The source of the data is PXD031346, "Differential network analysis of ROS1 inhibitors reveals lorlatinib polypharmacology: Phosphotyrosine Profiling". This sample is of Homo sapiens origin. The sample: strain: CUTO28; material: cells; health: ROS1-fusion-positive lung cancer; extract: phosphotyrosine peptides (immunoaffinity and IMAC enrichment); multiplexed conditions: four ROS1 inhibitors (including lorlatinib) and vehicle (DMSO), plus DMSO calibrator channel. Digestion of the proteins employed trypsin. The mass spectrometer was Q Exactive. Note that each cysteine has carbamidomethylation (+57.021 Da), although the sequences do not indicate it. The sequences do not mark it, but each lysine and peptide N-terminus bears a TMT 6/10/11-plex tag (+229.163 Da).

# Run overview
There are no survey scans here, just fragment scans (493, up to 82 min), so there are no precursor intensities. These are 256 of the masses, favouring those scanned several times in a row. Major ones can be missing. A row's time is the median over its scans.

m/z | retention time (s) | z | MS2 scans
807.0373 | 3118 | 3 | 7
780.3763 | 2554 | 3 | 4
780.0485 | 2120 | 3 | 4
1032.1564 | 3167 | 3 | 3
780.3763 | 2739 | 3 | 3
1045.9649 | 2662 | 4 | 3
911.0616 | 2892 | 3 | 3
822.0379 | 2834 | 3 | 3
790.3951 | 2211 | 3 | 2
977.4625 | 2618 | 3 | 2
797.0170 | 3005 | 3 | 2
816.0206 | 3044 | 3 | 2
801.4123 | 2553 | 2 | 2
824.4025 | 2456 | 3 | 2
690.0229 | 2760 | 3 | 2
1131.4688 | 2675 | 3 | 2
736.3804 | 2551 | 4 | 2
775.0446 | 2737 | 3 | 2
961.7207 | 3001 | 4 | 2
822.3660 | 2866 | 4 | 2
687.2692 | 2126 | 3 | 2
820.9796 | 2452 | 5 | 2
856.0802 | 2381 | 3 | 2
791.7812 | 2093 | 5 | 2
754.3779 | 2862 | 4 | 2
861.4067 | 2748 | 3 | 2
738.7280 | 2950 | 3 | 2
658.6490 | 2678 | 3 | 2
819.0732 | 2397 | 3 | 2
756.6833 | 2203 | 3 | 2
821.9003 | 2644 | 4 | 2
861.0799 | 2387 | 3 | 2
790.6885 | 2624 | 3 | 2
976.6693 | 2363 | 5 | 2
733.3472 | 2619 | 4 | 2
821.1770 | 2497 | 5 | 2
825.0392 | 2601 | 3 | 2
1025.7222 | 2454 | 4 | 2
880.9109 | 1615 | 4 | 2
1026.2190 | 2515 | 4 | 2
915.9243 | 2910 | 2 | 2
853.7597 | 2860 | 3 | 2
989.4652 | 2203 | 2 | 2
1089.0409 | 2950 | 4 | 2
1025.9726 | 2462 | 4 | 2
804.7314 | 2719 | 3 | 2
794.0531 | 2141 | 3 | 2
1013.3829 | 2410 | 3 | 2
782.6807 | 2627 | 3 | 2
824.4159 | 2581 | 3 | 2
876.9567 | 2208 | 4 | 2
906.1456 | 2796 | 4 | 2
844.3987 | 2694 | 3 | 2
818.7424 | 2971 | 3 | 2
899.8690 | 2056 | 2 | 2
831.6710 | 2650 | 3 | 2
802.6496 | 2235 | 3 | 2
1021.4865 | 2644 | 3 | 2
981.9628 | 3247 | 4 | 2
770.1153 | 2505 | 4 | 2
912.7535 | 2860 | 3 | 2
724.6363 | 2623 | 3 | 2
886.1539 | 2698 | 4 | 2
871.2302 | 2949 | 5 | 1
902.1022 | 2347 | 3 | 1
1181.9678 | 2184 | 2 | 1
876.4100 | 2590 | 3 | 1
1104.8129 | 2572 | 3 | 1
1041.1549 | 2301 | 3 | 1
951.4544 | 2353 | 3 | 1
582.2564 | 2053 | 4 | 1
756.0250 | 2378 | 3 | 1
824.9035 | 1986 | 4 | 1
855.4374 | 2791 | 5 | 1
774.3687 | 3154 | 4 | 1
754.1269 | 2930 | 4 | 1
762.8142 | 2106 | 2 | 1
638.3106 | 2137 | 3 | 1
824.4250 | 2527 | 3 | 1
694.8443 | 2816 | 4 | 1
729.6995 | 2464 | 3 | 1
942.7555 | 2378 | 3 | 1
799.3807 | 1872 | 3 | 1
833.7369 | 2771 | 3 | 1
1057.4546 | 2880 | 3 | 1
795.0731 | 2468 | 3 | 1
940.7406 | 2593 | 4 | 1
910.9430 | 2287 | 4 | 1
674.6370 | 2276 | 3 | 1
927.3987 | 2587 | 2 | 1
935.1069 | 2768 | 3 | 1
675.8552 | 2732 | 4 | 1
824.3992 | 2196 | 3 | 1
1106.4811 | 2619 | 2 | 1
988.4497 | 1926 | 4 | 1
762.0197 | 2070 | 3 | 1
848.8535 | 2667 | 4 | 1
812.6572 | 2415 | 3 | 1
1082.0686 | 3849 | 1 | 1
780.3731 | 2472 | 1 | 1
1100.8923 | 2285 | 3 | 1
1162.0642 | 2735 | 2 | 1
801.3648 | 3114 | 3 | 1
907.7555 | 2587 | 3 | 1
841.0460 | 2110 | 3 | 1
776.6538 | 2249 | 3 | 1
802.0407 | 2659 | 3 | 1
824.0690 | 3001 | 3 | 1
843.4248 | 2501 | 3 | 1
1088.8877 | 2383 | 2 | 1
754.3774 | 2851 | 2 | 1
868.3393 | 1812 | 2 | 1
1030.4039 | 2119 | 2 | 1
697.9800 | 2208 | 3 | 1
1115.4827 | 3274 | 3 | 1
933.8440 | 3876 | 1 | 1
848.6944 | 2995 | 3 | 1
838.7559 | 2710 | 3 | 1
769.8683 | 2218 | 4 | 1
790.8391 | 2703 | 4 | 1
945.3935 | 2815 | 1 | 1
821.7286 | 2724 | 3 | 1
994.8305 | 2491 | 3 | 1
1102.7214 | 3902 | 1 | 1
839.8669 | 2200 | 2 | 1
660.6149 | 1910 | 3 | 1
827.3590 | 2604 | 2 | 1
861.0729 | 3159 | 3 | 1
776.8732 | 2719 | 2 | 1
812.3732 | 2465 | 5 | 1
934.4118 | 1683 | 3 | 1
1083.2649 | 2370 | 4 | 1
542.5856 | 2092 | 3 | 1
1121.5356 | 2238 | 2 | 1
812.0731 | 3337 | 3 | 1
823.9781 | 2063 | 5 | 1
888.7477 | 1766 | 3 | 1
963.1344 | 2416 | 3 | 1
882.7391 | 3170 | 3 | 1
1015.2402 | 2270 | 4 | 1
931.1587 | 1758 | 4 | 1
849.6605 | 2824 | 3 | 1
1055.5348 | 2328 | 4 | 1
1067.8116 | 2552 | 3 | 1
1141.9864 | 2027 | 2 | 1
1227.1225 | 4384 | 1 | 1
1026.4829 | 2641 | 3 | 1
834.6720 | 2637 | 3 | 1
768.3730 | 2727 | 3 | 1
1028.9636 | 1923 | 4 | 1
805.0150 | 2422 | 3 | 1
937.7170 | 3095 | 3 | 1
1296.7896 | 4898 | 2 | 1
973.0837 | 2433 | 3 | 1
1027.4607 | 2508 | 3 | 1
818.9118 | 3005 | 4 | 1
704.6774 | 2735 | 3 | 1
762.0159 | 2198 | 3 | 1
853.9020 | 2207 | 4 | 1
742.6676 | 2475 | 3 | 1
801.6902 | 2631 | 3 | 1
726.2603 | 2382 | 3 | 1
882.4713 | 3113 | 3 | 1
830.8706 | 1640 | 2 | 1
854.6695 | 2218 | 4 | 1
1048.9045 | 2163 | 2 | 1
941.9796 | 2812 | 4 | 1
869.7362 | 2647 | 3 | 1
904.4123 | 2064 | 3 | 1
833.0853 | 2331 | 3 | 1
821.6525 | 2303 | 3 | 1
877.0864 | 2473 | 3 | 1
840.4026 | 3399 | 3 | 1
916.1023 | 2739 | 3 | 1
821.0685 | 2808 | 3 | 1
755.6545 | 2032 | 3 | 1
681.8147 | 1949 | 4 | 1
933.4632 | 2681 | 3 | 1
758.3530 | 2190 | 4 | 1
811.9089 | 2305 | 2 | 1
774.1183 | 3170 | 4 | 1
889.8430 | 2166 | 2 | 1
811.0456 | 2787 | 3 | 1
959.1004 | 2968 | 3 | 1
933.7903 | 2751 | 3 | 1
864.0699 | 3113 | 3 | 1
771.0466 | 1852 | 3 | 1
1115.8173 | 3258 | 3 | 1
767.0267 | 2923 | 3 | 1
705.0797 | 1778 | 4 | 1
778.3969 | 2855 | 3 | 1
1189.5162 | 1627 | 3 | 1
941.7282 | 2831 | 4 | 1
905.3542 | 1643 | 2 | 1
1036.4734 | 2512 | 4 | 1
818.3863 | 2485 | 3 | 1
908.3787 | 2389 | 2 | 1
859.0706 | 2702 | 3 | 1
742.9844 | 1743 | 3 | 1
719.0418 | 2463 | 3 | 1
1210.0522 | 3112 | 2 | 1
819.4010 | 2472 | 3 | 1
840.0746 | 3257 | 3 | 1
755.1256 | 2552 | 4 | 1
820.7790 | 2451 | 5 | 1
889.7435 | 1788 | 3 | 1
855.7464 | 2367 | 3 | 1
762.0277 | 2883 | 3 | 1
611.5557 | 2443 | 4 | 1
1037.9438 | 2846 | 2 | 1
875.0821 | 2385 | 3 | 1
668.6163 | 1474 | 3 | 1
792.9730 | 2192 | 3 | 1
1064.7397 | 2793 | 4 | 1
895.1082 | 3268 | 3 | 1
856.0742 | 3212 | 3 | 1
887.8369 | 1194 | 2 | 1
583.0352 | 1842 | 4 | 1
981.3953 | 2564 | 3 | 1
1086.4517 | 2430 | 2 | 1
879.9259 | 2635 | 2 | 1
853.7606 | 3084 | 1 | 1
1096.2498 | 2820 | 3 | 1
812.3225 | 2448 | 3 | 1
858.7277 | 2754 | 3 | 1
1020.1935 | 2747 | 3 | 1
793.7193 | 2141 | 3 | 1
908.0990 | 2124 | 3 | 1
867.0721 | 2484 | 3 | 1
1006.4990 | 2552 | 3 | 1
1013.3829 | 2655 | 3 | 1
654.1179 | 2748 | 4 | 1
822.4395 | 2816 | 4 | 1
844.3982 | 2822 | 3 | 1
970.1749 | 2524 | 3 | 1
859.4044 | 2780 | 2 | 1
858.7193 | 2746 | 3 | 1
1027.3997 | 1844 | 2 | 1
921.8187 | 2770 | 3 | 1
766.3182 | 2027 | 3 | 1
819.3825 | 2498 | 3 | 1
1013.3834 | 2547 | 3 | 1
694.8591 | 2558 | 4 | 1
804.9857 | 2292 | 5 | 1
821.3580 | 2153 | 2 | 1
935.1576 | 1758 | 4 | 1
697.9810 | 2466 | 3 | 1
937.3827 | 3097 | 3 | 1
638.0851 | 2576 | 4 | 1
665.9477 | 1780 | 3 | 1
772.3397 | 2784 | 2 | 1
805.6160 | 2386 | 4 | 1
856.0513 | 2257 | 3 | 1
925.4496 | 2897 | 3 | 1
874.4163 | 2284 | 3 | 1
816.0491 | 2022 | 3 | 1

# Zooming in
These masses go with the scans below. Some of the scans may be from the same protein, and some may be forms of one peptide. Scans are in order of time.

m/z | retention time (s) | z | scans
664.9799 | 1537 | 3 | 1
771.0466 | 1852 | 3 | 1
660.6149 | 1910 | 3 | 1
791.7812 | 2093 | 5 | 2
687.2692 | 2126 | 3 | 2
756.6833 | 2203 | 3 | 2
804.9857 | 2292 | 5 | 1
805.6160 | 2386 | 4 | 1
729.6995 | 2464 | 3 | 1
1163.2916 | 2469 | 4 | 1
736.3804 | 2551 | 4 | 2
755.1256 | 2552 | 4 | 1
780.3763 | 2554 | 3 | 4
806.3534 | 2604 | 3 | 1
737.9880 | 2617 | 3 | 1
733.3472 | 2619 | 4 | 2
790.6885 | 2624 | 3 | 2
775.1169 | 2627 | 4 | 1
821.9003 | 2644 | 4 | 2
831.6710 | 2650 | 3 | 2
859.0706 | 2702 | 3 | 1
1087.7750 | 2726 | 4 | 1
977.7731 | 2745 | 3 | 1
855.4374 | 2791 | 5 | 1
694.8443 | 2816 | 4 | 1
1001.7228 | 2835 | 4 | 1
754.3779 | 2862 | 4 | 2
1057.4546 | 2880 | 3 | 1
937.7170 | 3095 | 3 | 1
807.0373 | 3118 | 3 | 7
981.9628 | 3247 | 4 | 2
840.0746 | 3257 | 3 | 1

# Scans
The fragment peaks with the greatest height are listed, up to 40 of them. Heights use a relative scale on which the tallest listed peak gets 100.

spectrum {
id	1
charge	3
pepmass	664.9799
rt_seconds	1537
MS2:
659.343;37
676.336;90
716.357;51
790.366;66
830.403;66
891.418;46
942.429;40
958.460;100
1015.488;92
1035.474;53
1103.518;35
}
Proposed sequence: GSGGGGGGGGQGSTNY(+79.97)GK
How sure: good
Also possible: nothing close
From: Isoform 3 of Heterogeneous nuclear ribonucleoprotein A/B (HNRNPAB, Q99729-3)
Labelled peaks: y3 at 676.336, y4 at 790.366, y5 at 891.418, y7 at 1035.474, b7 at 659.343, b8 at 716.357, b10 at 830.403, b11 at 958.460, b12 at 1015.488

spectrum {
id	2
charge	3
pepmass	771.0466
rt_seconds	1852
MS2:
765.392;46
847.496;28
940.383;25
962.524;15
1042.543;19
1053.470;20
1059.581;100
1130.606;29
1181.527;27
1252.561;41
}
Proposed sequence: SQY(+79.97)HDLQAPDNQQTK
How sure: good
Also possible: nothing close
From: SH2 domain-containing protein 4A (SH2D4A, Q9H788)
Labelled peaks: y5 at 847.496, y6 at 962.524, y7 at 1059.581, y8 at 1130.606, b5 at 940.383, b6 at 1053.470, b7 at 1181.527, b8 at 1252.561, y7-NH3 at 1042.543

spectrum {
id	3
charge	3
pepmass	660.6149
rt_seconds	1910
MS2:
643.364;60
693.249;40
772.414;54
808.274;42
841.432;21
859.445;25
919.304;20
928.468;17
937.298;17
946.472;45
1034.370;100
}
Proposed sequence: ASSPAESSPEDSGY(+79.97)MR
How sure: good
Also possible: nothing close
From: Insulin receptor substrate 2 (IRS2, Q9Y4H2)
Labelled peaks: y5 at 693.249, y6 at 808.274, y8 at 1034.370, b5 at 643.364, b6 at 772.414, b7 at 859.445, b8 at 946.472, y7-H2O at 919.304, b7-H2O at 841.432, b8-H2O at 928.468

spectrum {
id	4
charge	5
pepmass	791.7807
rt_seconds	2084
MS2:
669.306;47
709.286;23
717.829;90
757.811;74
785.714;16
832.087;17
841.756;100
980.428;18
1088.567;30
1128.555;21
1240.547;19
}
Proposed sequence: RRPHKEEEEEAYY(+79.97)PPAPPPYSETDSQASR
How sure: speculative
Also possible: RRPHKEEEEEAY(+79.97)YPPAPPPYSETDSQASR [speculative]
Positional isomers that this scan does not fully resolve.
From: Lipolysis-stimulated lipoprotein receptor (LSR, Q86X29), if the peptide is right
Labelled peaks, assuming the first: y9 at 980.428, y11 at 1240.547, y12 2+ at 669.306, y13 2+ at 717.829, b13 2+ at 1128.555

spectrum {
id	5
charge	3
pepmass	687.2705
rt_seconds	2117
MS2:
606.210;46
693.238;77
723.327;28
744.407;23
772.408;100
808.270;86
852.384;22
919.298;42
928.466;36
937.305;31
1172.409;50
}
Compared with scan 3, this peptide measures about 79.97 Da heavier. Recurring here: that scan's y5 and y6. Shifted by that mass: scan 3's b5 to 723.327, b6 to 852.384.
Proposed sequence: ASS(+79.97)PAESSPEDSGY(+79.97)MR
How sure: fair
Also possible: AS(+79.97)SPAESSPEDSGY(+79.97)MR [speculative]; ASSPAESS(+79.97)PEDSGY(+79.97)MR [speculative]
Positional isomers that this scan does not fully resolve.
From: Insulin receptor substrate 2 (IRS2, Q9Y4H2)
Labelled peaks, assuming the first: y4 at 606.210, y5 at 693.238, y6 at 808.270, y7 at 937.305, b5 at 723.327, b6 at 852.384, y7-H2O at 919.298, b8-H3PO4 at 928.466

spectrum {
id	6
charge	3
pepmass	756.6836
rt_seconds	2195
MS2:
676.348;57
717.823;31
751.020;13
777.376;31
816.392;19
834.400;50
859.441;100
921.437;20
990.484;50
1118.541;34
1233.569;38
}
Proposed sequence: TGVAGEDMQDNSGTY(+79.97)GK
How sure: good
Also possible: nothing close
From: Protein kinase C delta type (PRKCD, Q05655)
Labelled peaks: y4 at 777.376, y5 at 834.400, y6 at 921.437, b7 at 859.441, b8 at 990.484, b9 at 1118.541, b10 at 1233.569, y5-H2O at 816.392

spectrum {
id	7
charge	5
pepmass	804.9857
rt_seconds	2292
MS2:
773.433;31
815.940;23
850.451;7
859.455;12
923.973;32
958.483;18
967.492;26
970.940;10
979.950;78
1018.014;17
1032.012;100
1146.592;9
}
Proposed sequence: LATEEPPPRSPPESESEPY(+79.97)TFSHPNNGDVSSK
How sure: tentative
Also possible: nothing close
From: CUB domain-containing protein 1 (CDCP1, Q9H5V8), if the peptide is right
Labelled peaks: y9 at 1146.592, y15 2+ at 979.950, b5 at 773.433, b13 2+ at 815.940, b14 2+ at 859.455, b15 2+ at 923.973, b16 2+ at 967.492, b17 2+ at 1032.012, y15-H2O 2+ at 970.940, b14-H2O 2+ at 850.451, b16-H2O 2+ at 958.483

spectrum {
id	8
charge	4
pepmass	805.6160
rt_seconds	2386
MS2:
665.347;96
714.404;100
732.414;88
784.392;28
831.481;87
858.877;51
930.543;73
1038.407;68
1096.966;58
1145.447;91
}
Proposed sequence: QSSVTVVSQY(+79.97)DNLEDY(+79.97)HSLPQHQR
How sure: tentative
Also possible: nothing close
From: Rho GTPase-activating protein 32 (ARHGAP32, A7KAX9), if the peptide is right
Labelled peaks: y5 at 665.347, y13 2+ at 858.877, y17 2+ at 1145.447, b5 at 732.414, b6 at 831.481, b7 at 930.543, b5-H2O at 714.404

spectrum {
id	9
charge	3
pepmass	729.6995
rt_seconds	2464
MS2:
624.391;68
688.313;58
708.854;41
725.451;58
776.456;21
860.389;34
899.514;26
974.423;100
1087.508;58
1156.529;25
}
Proposed sequence: QTSAY(+79.97)NISNSSTFTK
How sure: good
Also possible: nothing close
From: Plexin-A1 (PLXNA1, Q9UIW2)
Labelled peaks: y3 at 624.391, y4 at 725.451, y6 at 899.514, b5 at 860.389, b6 at 974.423, b7 at 1087.508, b8-H2O at 1156.529

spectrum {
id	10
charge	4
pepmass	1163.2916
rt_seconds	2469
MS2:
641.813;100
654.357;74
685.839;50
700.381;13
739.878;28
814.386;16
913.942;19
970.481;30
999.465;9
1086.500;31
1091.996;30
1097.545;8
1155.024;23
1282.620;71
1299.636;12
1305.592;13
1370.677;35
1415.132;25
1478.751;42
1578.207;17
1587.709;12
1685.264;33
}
Proposed sequence: no reliable match

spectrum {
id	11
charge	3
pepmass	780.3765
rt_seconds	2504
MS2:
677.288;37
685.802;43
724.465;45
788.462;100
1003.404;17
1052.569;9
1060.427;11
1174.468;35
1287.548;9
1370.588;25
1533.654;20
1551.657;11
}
Proposed sequence: GQESEY(+79.97)GNITYPPAM(+15.99)K
How sure: good
Also possible: nothing close
From: Tyrosine-protein phosphatase non-receptor type 6 (PTPN6, P29350)
Labelled peaks: y5 at 788.462, y7 at 1052.569, b6 at 1003.404, b7 at 1060.427, b8 at 1174.468, b9 at 1287.548, b11 at 1551.657, b10-H2O at 1370.588, b11-H2O at 1533.654

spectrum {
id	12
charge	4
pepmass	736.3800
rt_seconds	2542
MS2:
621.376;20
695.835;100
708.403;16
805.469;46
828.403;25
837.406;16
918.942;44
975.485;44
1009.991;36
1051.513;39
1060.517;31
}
Proposed sequence: DTCY(+79.97)SPKPSVYLSTPSSASK
How sure: good
Also possible: nothing close
From: CD2-associated protein (CD2AP, Q9Y5K6)
Labelled peaks: y4 at 621.376, y5 at 708.403, y6 at 805.469, b7 2+ at 695.835, b10 2+ at 837.406, b11 2+ at 918.942, b12 2+ at 975.485, b10-H2O 2+ at 828.403, b13-H2O 2+ at 1009.991, b14-H2O 2+ at 1060.517

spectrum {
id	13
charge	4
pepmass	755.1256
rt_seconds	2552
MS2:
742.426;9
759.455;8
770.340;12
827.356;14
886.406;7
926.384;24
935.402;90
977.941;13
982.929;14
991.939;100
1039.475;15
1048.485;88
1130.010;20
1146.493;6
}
Proposed sequence: NTDY(+79.97)TELHQQNTDLIYQTGPK
How sure: good
Also possible: nothing close
From: Golgin subfamily A member 5 (GOLGA5, Q8TBA6)
Labelled peaks: y5 at 759.455, b7 at 1146.493, b10 2+ at 770.340, b11 2+ at 827.356, b13 2+ at 935.402, b14 2+ at 991.939, b15 2+ at 1048.485, b16 2+ at 1130.010, y5-NH3 at 742.426, b13-H2O 2+ at 926.384, b14-H2O 2+ at 982.929, b15-H2O 2+ at 1039.475

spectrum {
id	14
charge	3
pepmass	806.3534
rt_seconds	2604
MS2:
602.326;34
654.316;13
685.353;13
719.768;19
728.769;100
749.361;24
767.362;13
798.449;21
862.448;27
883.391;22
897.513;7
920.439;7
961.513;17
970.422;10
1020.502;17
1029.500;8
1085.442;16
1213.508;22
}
Proposed sequence: YTCGGDSDQY(+79.97)VLM(+15.99)SSPVGR
How sure: good
Also possible: nothing close
From: Insulin receptor substrate 2 (IRS2, Q9Y4H2)
Labelled peaks: y6 at 602.326, y7 at 749.361, y8 at 862.448, y9 at 961.513, b3 at 654.316, b6 at 883.391, b7 at 970.422, b8 at 1085.442, b9 at 1213.508, y8-CH4SO at 798.449, y9-CH4SO at 897.513

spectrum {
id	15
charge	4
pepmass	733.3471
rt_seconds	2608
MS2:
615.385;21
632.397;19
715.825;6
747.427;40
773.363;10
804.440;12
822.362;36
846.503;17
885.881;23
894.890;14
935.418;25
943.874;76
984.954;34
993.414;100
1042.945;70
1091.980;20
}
Proposed sequence: SSGS(+79.97)GSSVADERVDY(+79.97)VVVDQQK
How sure: speculative
Also possible: SS(+79.97)GSGSSVADERVDY(+79.97)VVVDQQK [speculative]; SSGSGS(+79.97)SVADERVDY(+79.97)VVVDQQK [speculative]; S(+79.97)SGSGSSVADERVDY(+79.97)VVVDQQK [speculative]
Positional isomers that this scan does not fully resolve.
From: GRB2-associated-binding protein 1 (GAB1, Q13480), if the peptide is right
Labelled peaks, assuming the first: y3 at 632.397, y4 at 747.427, y5 at 846.503, b14 2+ at 822.362, b15 2+ at 943.874, b16 2+ at 993.414, b17 2+ at 1042.945, b14-H3PO4 2+ at 773.363, b15-H3PO4 2+ at 894.890

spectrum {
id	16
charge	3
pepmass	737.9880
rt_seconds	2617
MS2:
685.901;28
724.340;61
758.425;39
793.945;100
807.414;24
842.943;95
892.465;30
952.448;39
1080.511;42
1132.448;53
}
Proposed sequence: TDDYLDQPCY(+79.97)ETINR
How sure: tentative
Also possible: nothing close
From: Rab GDP dissociation inhibitor beta (GDI2, P50395), if the peptide is right
Labelled peaks: y8 at 1132.448, b4 at 724.340, b6 at 952.448, b7 at 1080.511

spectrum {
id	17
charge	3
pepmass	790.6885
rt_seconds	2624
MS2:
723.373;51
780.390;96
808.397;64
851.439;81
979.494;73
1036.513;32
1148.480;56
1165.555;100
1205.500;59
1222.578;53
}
Proposed sequence: VCAYGAQGEGPY(+79.97)SSLVSCR
How sure: good
Also possible: nothing close
From: Integrin beta-4 (ITGB4, P16144)
Labelled peaks: y7 at 808.397, y9 at 1148.480, y10 at 1205.500, b4 at 723.373, b5 at 780.390, b6 at 851.439, b7 at 979.494, b8 at 1036.513, b9 at 1165.555, b10 at 1222.578

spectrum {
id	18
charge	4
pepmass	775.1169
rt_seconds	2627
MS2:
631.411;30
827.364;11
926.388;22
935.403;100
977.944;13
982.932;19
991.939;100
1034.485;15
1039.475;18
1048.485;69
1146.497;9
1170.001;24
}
Compared with scan 13, the neutral mass is about 79.97 Da heavier. The peaks in common include scan 13's b7, b11 2+, b13 2+, b14 2+ and b15 2+. Moved by the same mass, divided by the ion's charge: that scan's b16 2+ to 1170.001.
Proposed sequence: NTDY(+79.97)TELHQQNTDLIY(+79.97)QTGPK
How sure: good
Also possible: nothing close
From: Golgin subfamily A member 5 (GOLGA5, Q8TBA6)
Labelled peaks: b7 at 1146.497, b11 2+ at 827.364, b13 2+ at 935.403, b14 2+ at 991.939, b15 2+ at 1048.485, b16 2+ at 1170.001, b13-H2O 2+ at 926.388, b14-H2O 2+ at 982.932, b15-H2O 2+ at 1039.475

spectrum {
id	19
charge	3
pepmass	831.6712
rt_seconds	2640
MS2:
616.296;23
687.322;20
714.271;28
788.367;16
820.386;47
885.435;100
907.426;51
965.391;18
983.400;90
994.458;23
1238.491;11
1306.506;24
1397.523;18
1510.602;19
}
Proposed sequence: TASDTDSSY(+79.97)CIPTAGMS(+79.97)PSR
How sure: fair
Also possible: TASDTDSSY(+79.97)CIPTAGMSPS(+79.97)R [speculative]
Positional isomers that this scan does not fully resolve.
From: GRB2-associated-binding protein 1 (GAB1, Q13480)
Labelled peaks, assuming the first: y6 at 714.271, y9 at 983.400, b6 at 820.386, b7 at 907.426, b8 at 994.458, b10 at 1397.523, b11 at 1510.602, y6-H3PO4 at 616.296, y7-H3PO4 at 687.322, y8-H3PO4 at 788.367, y9-H3PO4 at 885.435, y9-H2O at 965.391

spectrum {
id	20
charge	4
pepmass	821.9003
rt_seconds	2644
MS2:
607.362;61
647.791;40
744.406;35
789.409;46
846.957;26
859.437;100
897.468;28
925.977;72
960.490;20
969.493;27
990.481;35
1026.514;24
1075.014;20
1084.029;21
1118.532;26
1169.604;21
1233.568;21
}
Against scan 6, this peptide measures about 1016.54 Da heavier. Recurring here: scan 6's b7, b8, b9 and b10.
Proposed sequence: TGVAGEDMQDNSGTY(+79.97)GKIWEGSSK
How sure: good
Also possible: nothing close
From: Protein kinase C delta type (PRKCD, Q05655)
Labelled peaks: y4 at 607.362, y11 2+ at 897.468, y12 2+ at 925.977, y13 2+ at 969.493, y14 2+ at 1026.514, y15 2+ at 1084.029, b6 at 744.406, b7 at 859.437, b8 at 990.481, b9 at 1118.532, b10 at 1233.568, y13-H2O 2+ at 960.490, y15-H2O 2+ at 1075.014

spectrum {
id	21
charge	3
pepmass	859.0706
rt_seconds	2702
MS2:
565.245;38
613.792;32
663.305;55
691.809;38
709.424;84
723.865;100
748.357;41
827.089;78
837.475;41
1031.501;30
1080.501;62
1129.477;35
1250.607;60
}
Proposed sequence: RSDSAS(+79.97)SEPVGIY(+79.97)QGFEK
How sure: speculative
Also possible: RSDS(+79.97)ASSEPVGIY(+79.97)QGFEK [speculative]; RS(+79.97)DSASSEPVGIY(+79.97)QGFEK [speculative]; RSDSASS(+79.97)EPVGIY(+79.97)QGFEK [speculative]
Positional isomers that this scan does not fully resolve.
From: Protein kinase C delta type (PRKCD, Q05655)
Labelled peaks, assuming the first: y5 at 837.475, y6 at 1080.501, y8 at 1250.607, y10 2+ at 723.865, b8 at 1129.477, b8 2+ at 565.245, b10 2+ at 663.305, b11 2+ at 691.809, b12 2+ at 748.357, b8-H3PO4 at 1031.501

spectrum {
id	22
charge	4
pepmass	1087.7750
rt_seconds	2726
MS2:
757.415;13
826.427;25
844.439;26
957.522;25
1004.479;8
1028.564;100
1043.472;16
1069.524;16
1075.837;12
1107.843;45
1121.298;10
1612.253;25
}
Proposed sequence: TGPSGQSLAPPPPPY(+79.97)RQPPGVPNGPSS(+79.97)PTNESAPELPQR
How sure: speculative
Also possible: TGPSGQSLAPPPPPY(+79.97)RQPPGVPNGPSSPTNES(+79.97)APELPQR [speculative]; TGPSGQSLAPPPPPYRQPPGVPNGPSS(+79.97)PTNES(+79.97)APELPQR [speculative]; TGPSGQSLAPPPPPY(+79.97)RQPPGVPNGPSSPT(+79.97)NESAPELPQR [speculative]
Positional isomers that this scan does not fully resolve.
From: WAS/WASL-interacting protein family member 2 (WIPF2, Q8TF74), if the peptide is right
Labelled peaks, assuming the first: y29 2+ at 1612.253, b6 at 757.415, b7 at 844.439, b8 at 957.522, b9 at 1028.564, b18 2+ at 1069.524, b7-H2O at 826.427

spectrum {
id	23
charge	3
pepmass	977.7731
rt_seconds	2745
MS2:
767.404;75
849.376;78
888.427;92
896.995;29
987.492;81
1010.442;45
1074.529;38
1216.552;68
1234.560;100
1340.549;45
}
Proposed sequence: NSQEAEVSCPFIDNTY(+79.97)SCSGK
How sure: good
Also possible: nothing close
From: RanBP-type and C3HC4-type zinc finger-containing protein 1 (RBCK1, Q9BYM8)
Labelled peaks: y9 at 1340.549, y12 2+ at 849.376, b6 at 888.427, b7 at 987.492, b8 at 1074.529, b9 at 1234.560, b9-H2O at 1216.552

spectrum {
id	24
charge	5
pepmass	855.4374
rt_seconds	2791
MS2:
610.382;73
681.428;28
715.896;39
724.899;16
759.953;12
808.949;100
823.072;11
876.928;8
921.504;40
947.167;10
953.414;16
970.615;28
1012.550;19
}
Proposed sequence: AKTQT(+79.97)PPVSPAPQPTEERLPSSPVY(+79.97)EDAASFK
How sure: speculative
Also possible: AKTQTPPVS(+79.97)PAPQPTEERLPSSPVY(+79.97)EDAASFK [speculative]; AKT(+79.97)QTPPVSPAPQPTEERLPSSPVY(+79.97)EDAASFK [speculative]; AKTQT(+79.97)PPVSPAPQPTEERLPSS(+79.97)PVYEDAASFK [speculative]
Positional isomers that this scan does not fully resolve.
From: Src substrate cortactin (CTTN, Q14247), if the peptide is right
Labelled peaks, assuming the first: y3 at 610.382, b9 2+ at 724.899, b11 2+ at 808.949, b13 2+ at 921.504, b5-H3PO4 at 970.615, b9-H2O 2+ at 715.896, b11-H3PO4 2+ at 759.953

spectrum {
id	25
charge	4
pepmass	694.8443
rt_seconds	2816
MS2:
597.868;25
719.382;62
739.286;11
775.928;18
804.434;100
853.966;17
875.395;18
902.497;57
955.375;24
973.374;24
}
Proposed sequence: S(+79.97)DSASSEPVGIY(+79.97)QGFEKK
How sure: tentative
Also possible: SDS(+79.97)ASSEPVGIY(+79.97)QGFEKK [speculative]; SDSAS(+79.97)SEPVGIY(+79.97)QGFEKK [speculative]
Positional isomers that this scan does not fully resolve.
From: Protein kinase C delta type (PRKCD, Q05655)
Labelled peaks, assuming the first: y6 2+ at 597.868, y7 2+ at 719.382, y8 2+ at 775.928, y9 2+ at 804.434, y10 2+ at 853.966, y11 2+ at 902.497, b7 at 973.374, b5-H2O at 739.286, b7-H3PO4 at 875.395

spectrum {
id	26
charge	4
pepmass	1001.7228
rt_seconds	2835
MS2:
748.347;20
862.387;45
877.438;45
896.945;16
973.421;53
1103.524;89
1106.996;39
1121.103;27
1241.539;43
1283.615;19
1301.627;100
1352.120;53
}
Proposed sequence: GPASDYGPEPTPPGPAAPAGTDTTSQLSYENY(+79.97)EK
How sure: tentative
Also possible: nothing close
From: Kin of IRRE-like protein 1 (KIRREL1, Q96J84), if the peptide is right
Labelled peaks: y3 at 748.347, y4 at 862.387, y7 at 1241.539, y17 2+ at 1106.996, y23 2+ at 1352.120, b7 at 877.438, b9 at 1103.524, b11 at 1301.627, y5-H2O at 973.421, b11-H2O at 1283.615

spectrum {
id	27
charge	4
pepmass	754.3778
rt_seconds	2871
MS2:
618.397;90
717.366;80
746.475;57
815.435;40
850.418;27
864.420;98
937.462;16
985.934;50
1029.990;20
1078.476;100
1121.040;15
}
Proposed sequence: ATT(+79.97)PPNQGRPDSPVY(+79.97)ANLQELK
How sure: fair
Also possible: ATTPPNQGRPDS(+79.97)PVY(+79.97)ANLQELK [speculative]; AT(+79.97)TPPNQGRPDSPVY(+79.97)ANLQELK [speculative]
Positional isomers that this scan does not fully resolve.
From: Rho GTPase-activating protein 12 (ARHGAP12, Q8IWW6)
Labelled peaks, assuming the first: y3 at 618.397, b14 2+ at 864.420, b15 2+ at 985.934, b17 2+ at 1078.476, b12-H3PO4 2+ at 717.366, b14-H3PO4 2+ at 815.435

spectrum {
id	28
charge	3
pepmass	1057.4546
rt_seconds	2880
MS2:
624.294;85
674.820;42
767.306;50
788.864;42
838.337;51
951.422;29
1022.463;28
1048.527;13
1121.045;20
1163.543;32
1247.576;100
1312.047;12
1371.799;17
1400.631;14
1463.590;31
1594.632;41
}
Proposed sequence: SSSSNLGADDGY(+79.97)MPMTPGAALAGSGSGSCR
How sure: good
Also possible: nothing close
From: Insulin receptor substrate 2 (IRS2, Q9Y4H2)
Labelled peaks: y8 at 767.306, y9 at 838.337, y10 at 951.422, y11 at 1022.463, y14 at 1247.576, y14 2+ at 624.294, y15 2+ at 674.820, y17 2+ at 788.864, b9 at 1048.527, b10 at 1163.543, b12 at 1463.590, b13 at 1594.632

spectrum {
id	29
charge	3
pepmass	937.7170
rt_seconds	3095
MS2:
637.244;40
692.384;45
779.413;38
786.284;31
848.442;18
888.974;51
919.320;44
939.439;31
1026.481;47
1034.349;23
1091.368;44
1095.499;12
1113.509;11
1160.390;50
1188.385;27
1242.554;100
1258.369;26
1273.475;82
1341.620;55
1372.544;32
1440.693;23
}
Proposed sequence: EVFSSCSSEVVLS(+79.97)GDDEEY(+79.97)QR
How sure: firm
Also possible: nothing close
From: Neuroblast differentiation-associated protein AHNAK (AHNAK, Q09666)
Labelled peaks: y6 at 919.320, y7 at 1034.349, y8 at 1091.368, y9 at 1258.369, b4 at 692.384, b5 at 779.413, b6 at 939.439, b7 at 1026.481, b8 at 1113.509, b9 at 1242.554, b10 at 1341.620, b11 at 1440.693, y5-H2O at 786.284, y9-H3PO4 at 1160.390, y10-H3PO4 at 1273.475, y10-H3PO4 2+ at 637.244, y11-H3PO4 at 1372.544, b8-H2O at 1095.499

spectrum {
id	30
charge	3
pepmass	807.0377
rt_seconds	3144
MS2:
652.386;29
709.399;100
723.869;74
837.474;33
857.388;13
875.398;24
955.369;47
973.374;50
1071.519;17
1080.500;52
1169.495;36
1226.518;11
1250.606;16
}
Proposed sequence: SDSAS(+79.97)SEPVGIY(+79.97)QGFEK
How sure: tentative
Also possible: SDS(+79.97)ASSEPVGIY(+79.97)QGFEK [speculative]; S(+79.97)DSASSEPVGIY(+79.97)QGFEK [speculative]
Positional isomers that this scan does not fully resolve.
From: Protein kinase C delta type (PRKCD, Q05655)
Labelled peaks, assuming the first: y3 at 652.386, y5 at 837.474, y6 at 1080.500, y8 at 1250.606, y10 2+ at 723.869, b7 at 973.374, b9 at 1169.495, b10 at 1226.518, b7-H3PO4 at 875.398, b7-H2O at 955.369, b9-H3PO4 at 1071.519

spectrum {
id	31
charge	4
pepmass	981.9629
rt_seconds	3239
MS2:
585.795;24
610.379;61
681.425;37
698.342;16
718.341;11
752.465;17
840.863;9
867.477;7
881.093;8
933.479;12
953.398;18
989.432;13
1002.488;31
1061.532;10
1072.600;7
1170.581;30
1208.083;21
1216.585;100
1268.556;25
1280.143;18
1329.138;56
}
Proposed sequence: TQT(+79.97)PPVS(+79.97)PAPQPTEERLPSSPVY(+79.97)EDAASFK
How sure: speculative
Also possible: T(+79.97)QTPPVS(+79.97)PAPQPTEERLPSSPVY(+79.97)EDAASFK [speculative]; T(+79.97)QT(+79.97)PPVSPAPQPTEERLPSSPVY(+79.97)EDAASFK [speculative]
Positional isomers that this scan does not fully resolve.
From: Src substrate cortactin (CTTN, Q14247)
Labelled peaks, assuming the first: y3 at 610.379, y4 at 681.425, y5 at 752.465, y6 at 867.477, y10 2+ at 718.341, y19 2+ at 1216.585, y21 2+ at 1329.138, b6 at 933.479, b9 at 1268.556, y19-NH3 2+ at 1208.083, b7-H3PO4 at 1002.488, b9-H3PO4 at 1170.581

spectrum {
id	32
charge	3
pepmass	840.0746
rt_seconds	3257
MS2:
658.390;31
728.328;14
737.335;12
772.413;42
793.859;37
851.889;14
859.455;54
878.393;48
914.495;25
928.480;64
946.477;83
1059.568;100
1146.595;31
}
Proposed sequence: VSAGNGGSSLSY(+79.97)TNPAVAATSANL
How sure: fair
Also possible: VSAGNGGSSLSYT(+79.97)NPAVAATSANL [speculative]
Positional isomers that this scan does not fully resolve.
From: Mucin-1 (MUC1, P15941)
Labelled peaks, assuming the first: y10 at 914.495, b7 at 772.413, b8 at 859.455, b9 at 946.477, b10 at 1059.568, b11 at 1146.595, b9-H2O at 928.480

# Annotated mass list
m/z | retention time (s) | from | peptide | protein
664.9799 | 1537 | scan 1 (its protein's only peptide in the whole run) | GSGGGGGGGGQGSTNY(+79.97)GK | HNRNPAB (rests on one peptide)
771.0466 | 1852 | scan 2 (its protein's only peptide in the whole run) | SQY(+79.97)HDLQAPDNQQTK | SH2D4A (rests on one peptide)
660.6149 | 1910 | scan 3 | ASSPAESSPEDSGY(+79.97)MR | IRS2
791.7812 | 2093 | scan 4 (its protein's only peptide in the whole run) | RRPHKEEEEEAYY(+79.97)PPAPPPYSETDSQASR (only a guess) | LSR, if the peptide is right (rests on one peptide)
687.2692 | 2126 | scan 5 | ASS(+79.97)PAESSPEDSGY(+79.97)MR (site uncertain) | IRS2
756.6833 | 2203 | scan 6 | TGVAGEDMQDNSGTY(+79.97)GK | PRKCD
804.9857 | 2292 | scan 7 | LATEEPPPRSPPESESEPY(+79.97)TFSHPNNGDVSSK (uncertain) | CDCP1, if the peptide is right
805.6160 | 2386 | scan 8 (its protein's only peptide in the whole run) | QSSVTVVSQY(+79.97)DNLEDY(+79.97)HSLPQHQR (uncertain) | ARHGAP32, if the peptide is right (rests on one peptide)
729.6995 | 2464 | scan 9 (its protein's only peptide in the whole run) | QTSAY(+79.97)NISNSSTFTK | PLXNA1 (rests on one peptide)
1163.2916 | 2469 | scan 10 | unknown | -
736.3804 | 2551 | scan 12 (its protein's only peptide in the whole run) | DTCY(+79.97)SPKPSVYLSTPSSASK | CD2AP (rests on one peptide)
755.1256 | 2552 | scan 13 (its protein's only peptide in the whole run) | NTDY(+79.97)TELHQQNTDLIYQTGPK | GOLGA5 (rests on one peptide)
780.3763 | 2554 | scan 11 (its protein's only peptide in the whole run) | GQESEY(+79.97)GNITYPPAM(+15.99)K | PTPN6 (rests on one peptide)
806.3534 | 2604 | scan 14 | YTCGGDSDQY(+79.97)VLM(+15.99)SSPVGR | IRS2
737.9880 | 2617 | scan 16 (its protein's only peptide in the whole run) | TDDYLDQPCY(+79.97)ETINR (uncertain) | GDI2, if the peptide is right (rests on one peptide)
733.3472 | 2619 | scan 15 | SSGS(+79.97)GSSVADERVDY(+79.97)VVVDQQK (only a guess) | GAB1, if the peptide is right
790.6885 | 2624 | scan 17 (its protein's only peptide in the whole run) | VCAYGAQGEGPY(+79.97)SSLVSCR | ITGB4 (rests on one peptide)
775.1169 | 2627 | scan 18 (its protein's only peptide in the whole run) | NTDY(+79.97)TELHQQNTDLIY(+79.97)QTGPK | GOLGA5 (rests on one peptide)
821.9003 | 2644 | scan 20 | TGVAGEDMQDNSGTY(+79.97)GKIWEGSSK | PRKCD
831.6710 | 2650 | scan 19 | TASDTDSSY(+79.97)CIPTAGMS(+79.97)PSR (site uncertain) | GAB1
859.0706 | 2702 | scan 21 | RSDSAS(+79.97)SEPVGIY(+79.97)QGFEK (site uncertain) | PRKCD
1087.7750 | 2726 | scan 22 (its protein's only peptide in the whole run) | TGPSGQSLAPPPPPY(+79.97)RQPPGVPNGPSS(+79.97)PTNESAPELPQR (only a guess) | WIPF2, if the peptide is right (rests on one peptide)
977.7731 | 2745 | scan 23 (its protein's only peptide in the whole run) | NSQEAEVSCPFIDNTY(+79.97)SCSGK | RBCK1 (rests on one peptide)
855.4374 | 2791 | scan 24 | AKTQT(+79.97)PPVSPAPQPTEERLPSSPVY(+79.97)EDAASFK (only a guess) | CTTN, if the peptide is right
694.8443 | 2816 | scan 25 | S(+79.97)DSASSEPVGIY(+79.97)QGFEKK (site uncertain) | PRKCD
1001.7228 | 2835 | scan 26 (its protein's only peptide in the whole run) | GPASDYGPEPTPPGPAAPAGTDTTSQLSYENY(+79.97)EK (uncertain) | KIRREL1, if the peptide is right (rests on one peptide)
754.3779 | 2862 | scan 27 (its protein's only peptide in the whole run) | ATT(+79.97)PPNQGRPDSPVY(+79.97)ANLQELK (site uncertain) | ARHGAP12 (rests on one peptide)
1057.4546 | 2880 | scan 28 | SSSSNLGADDGY(+79.97)MPMTPGAALAGSGSGSCR | IRS2
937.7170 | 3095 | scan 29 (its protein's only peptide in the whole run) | EVFSSCSSEVVLS(+79.97)GDDEEY(+79.97)QR | AHNAK (rests on one peptide)
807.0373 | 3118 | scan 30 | SDSAS(+79.97)SEPVGIY(+79.97)QGFEK (site uncertain) | PRKCD
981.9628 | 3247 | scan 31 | TQT(+79.97)PPVS(+79.97)PAPQPTEERLPSSPVY(+79.97)EDAASFK (site uncertain) | CTTN
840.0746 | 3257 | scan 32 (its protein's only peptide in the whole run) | VSAGNGGSSLSY(+79.97)TNPAVAATSANL (site uncertain) | MUC1 (rests on one peptide)

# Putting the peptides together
- Scans 3, 5, 14 and 28: 3 peptides of Insulin receptor substrate 2 (IRS2, Q9Y4H2). These scans cover residues 642-671, 729-744 and 814-832 of its 1338 residues.
- Scans 6, 20, 21, 25 and 30: 5 peptides of Protein kinase C delta type (PRKCD, Q05655). These scans cover residues 301-343 of its 676 residues.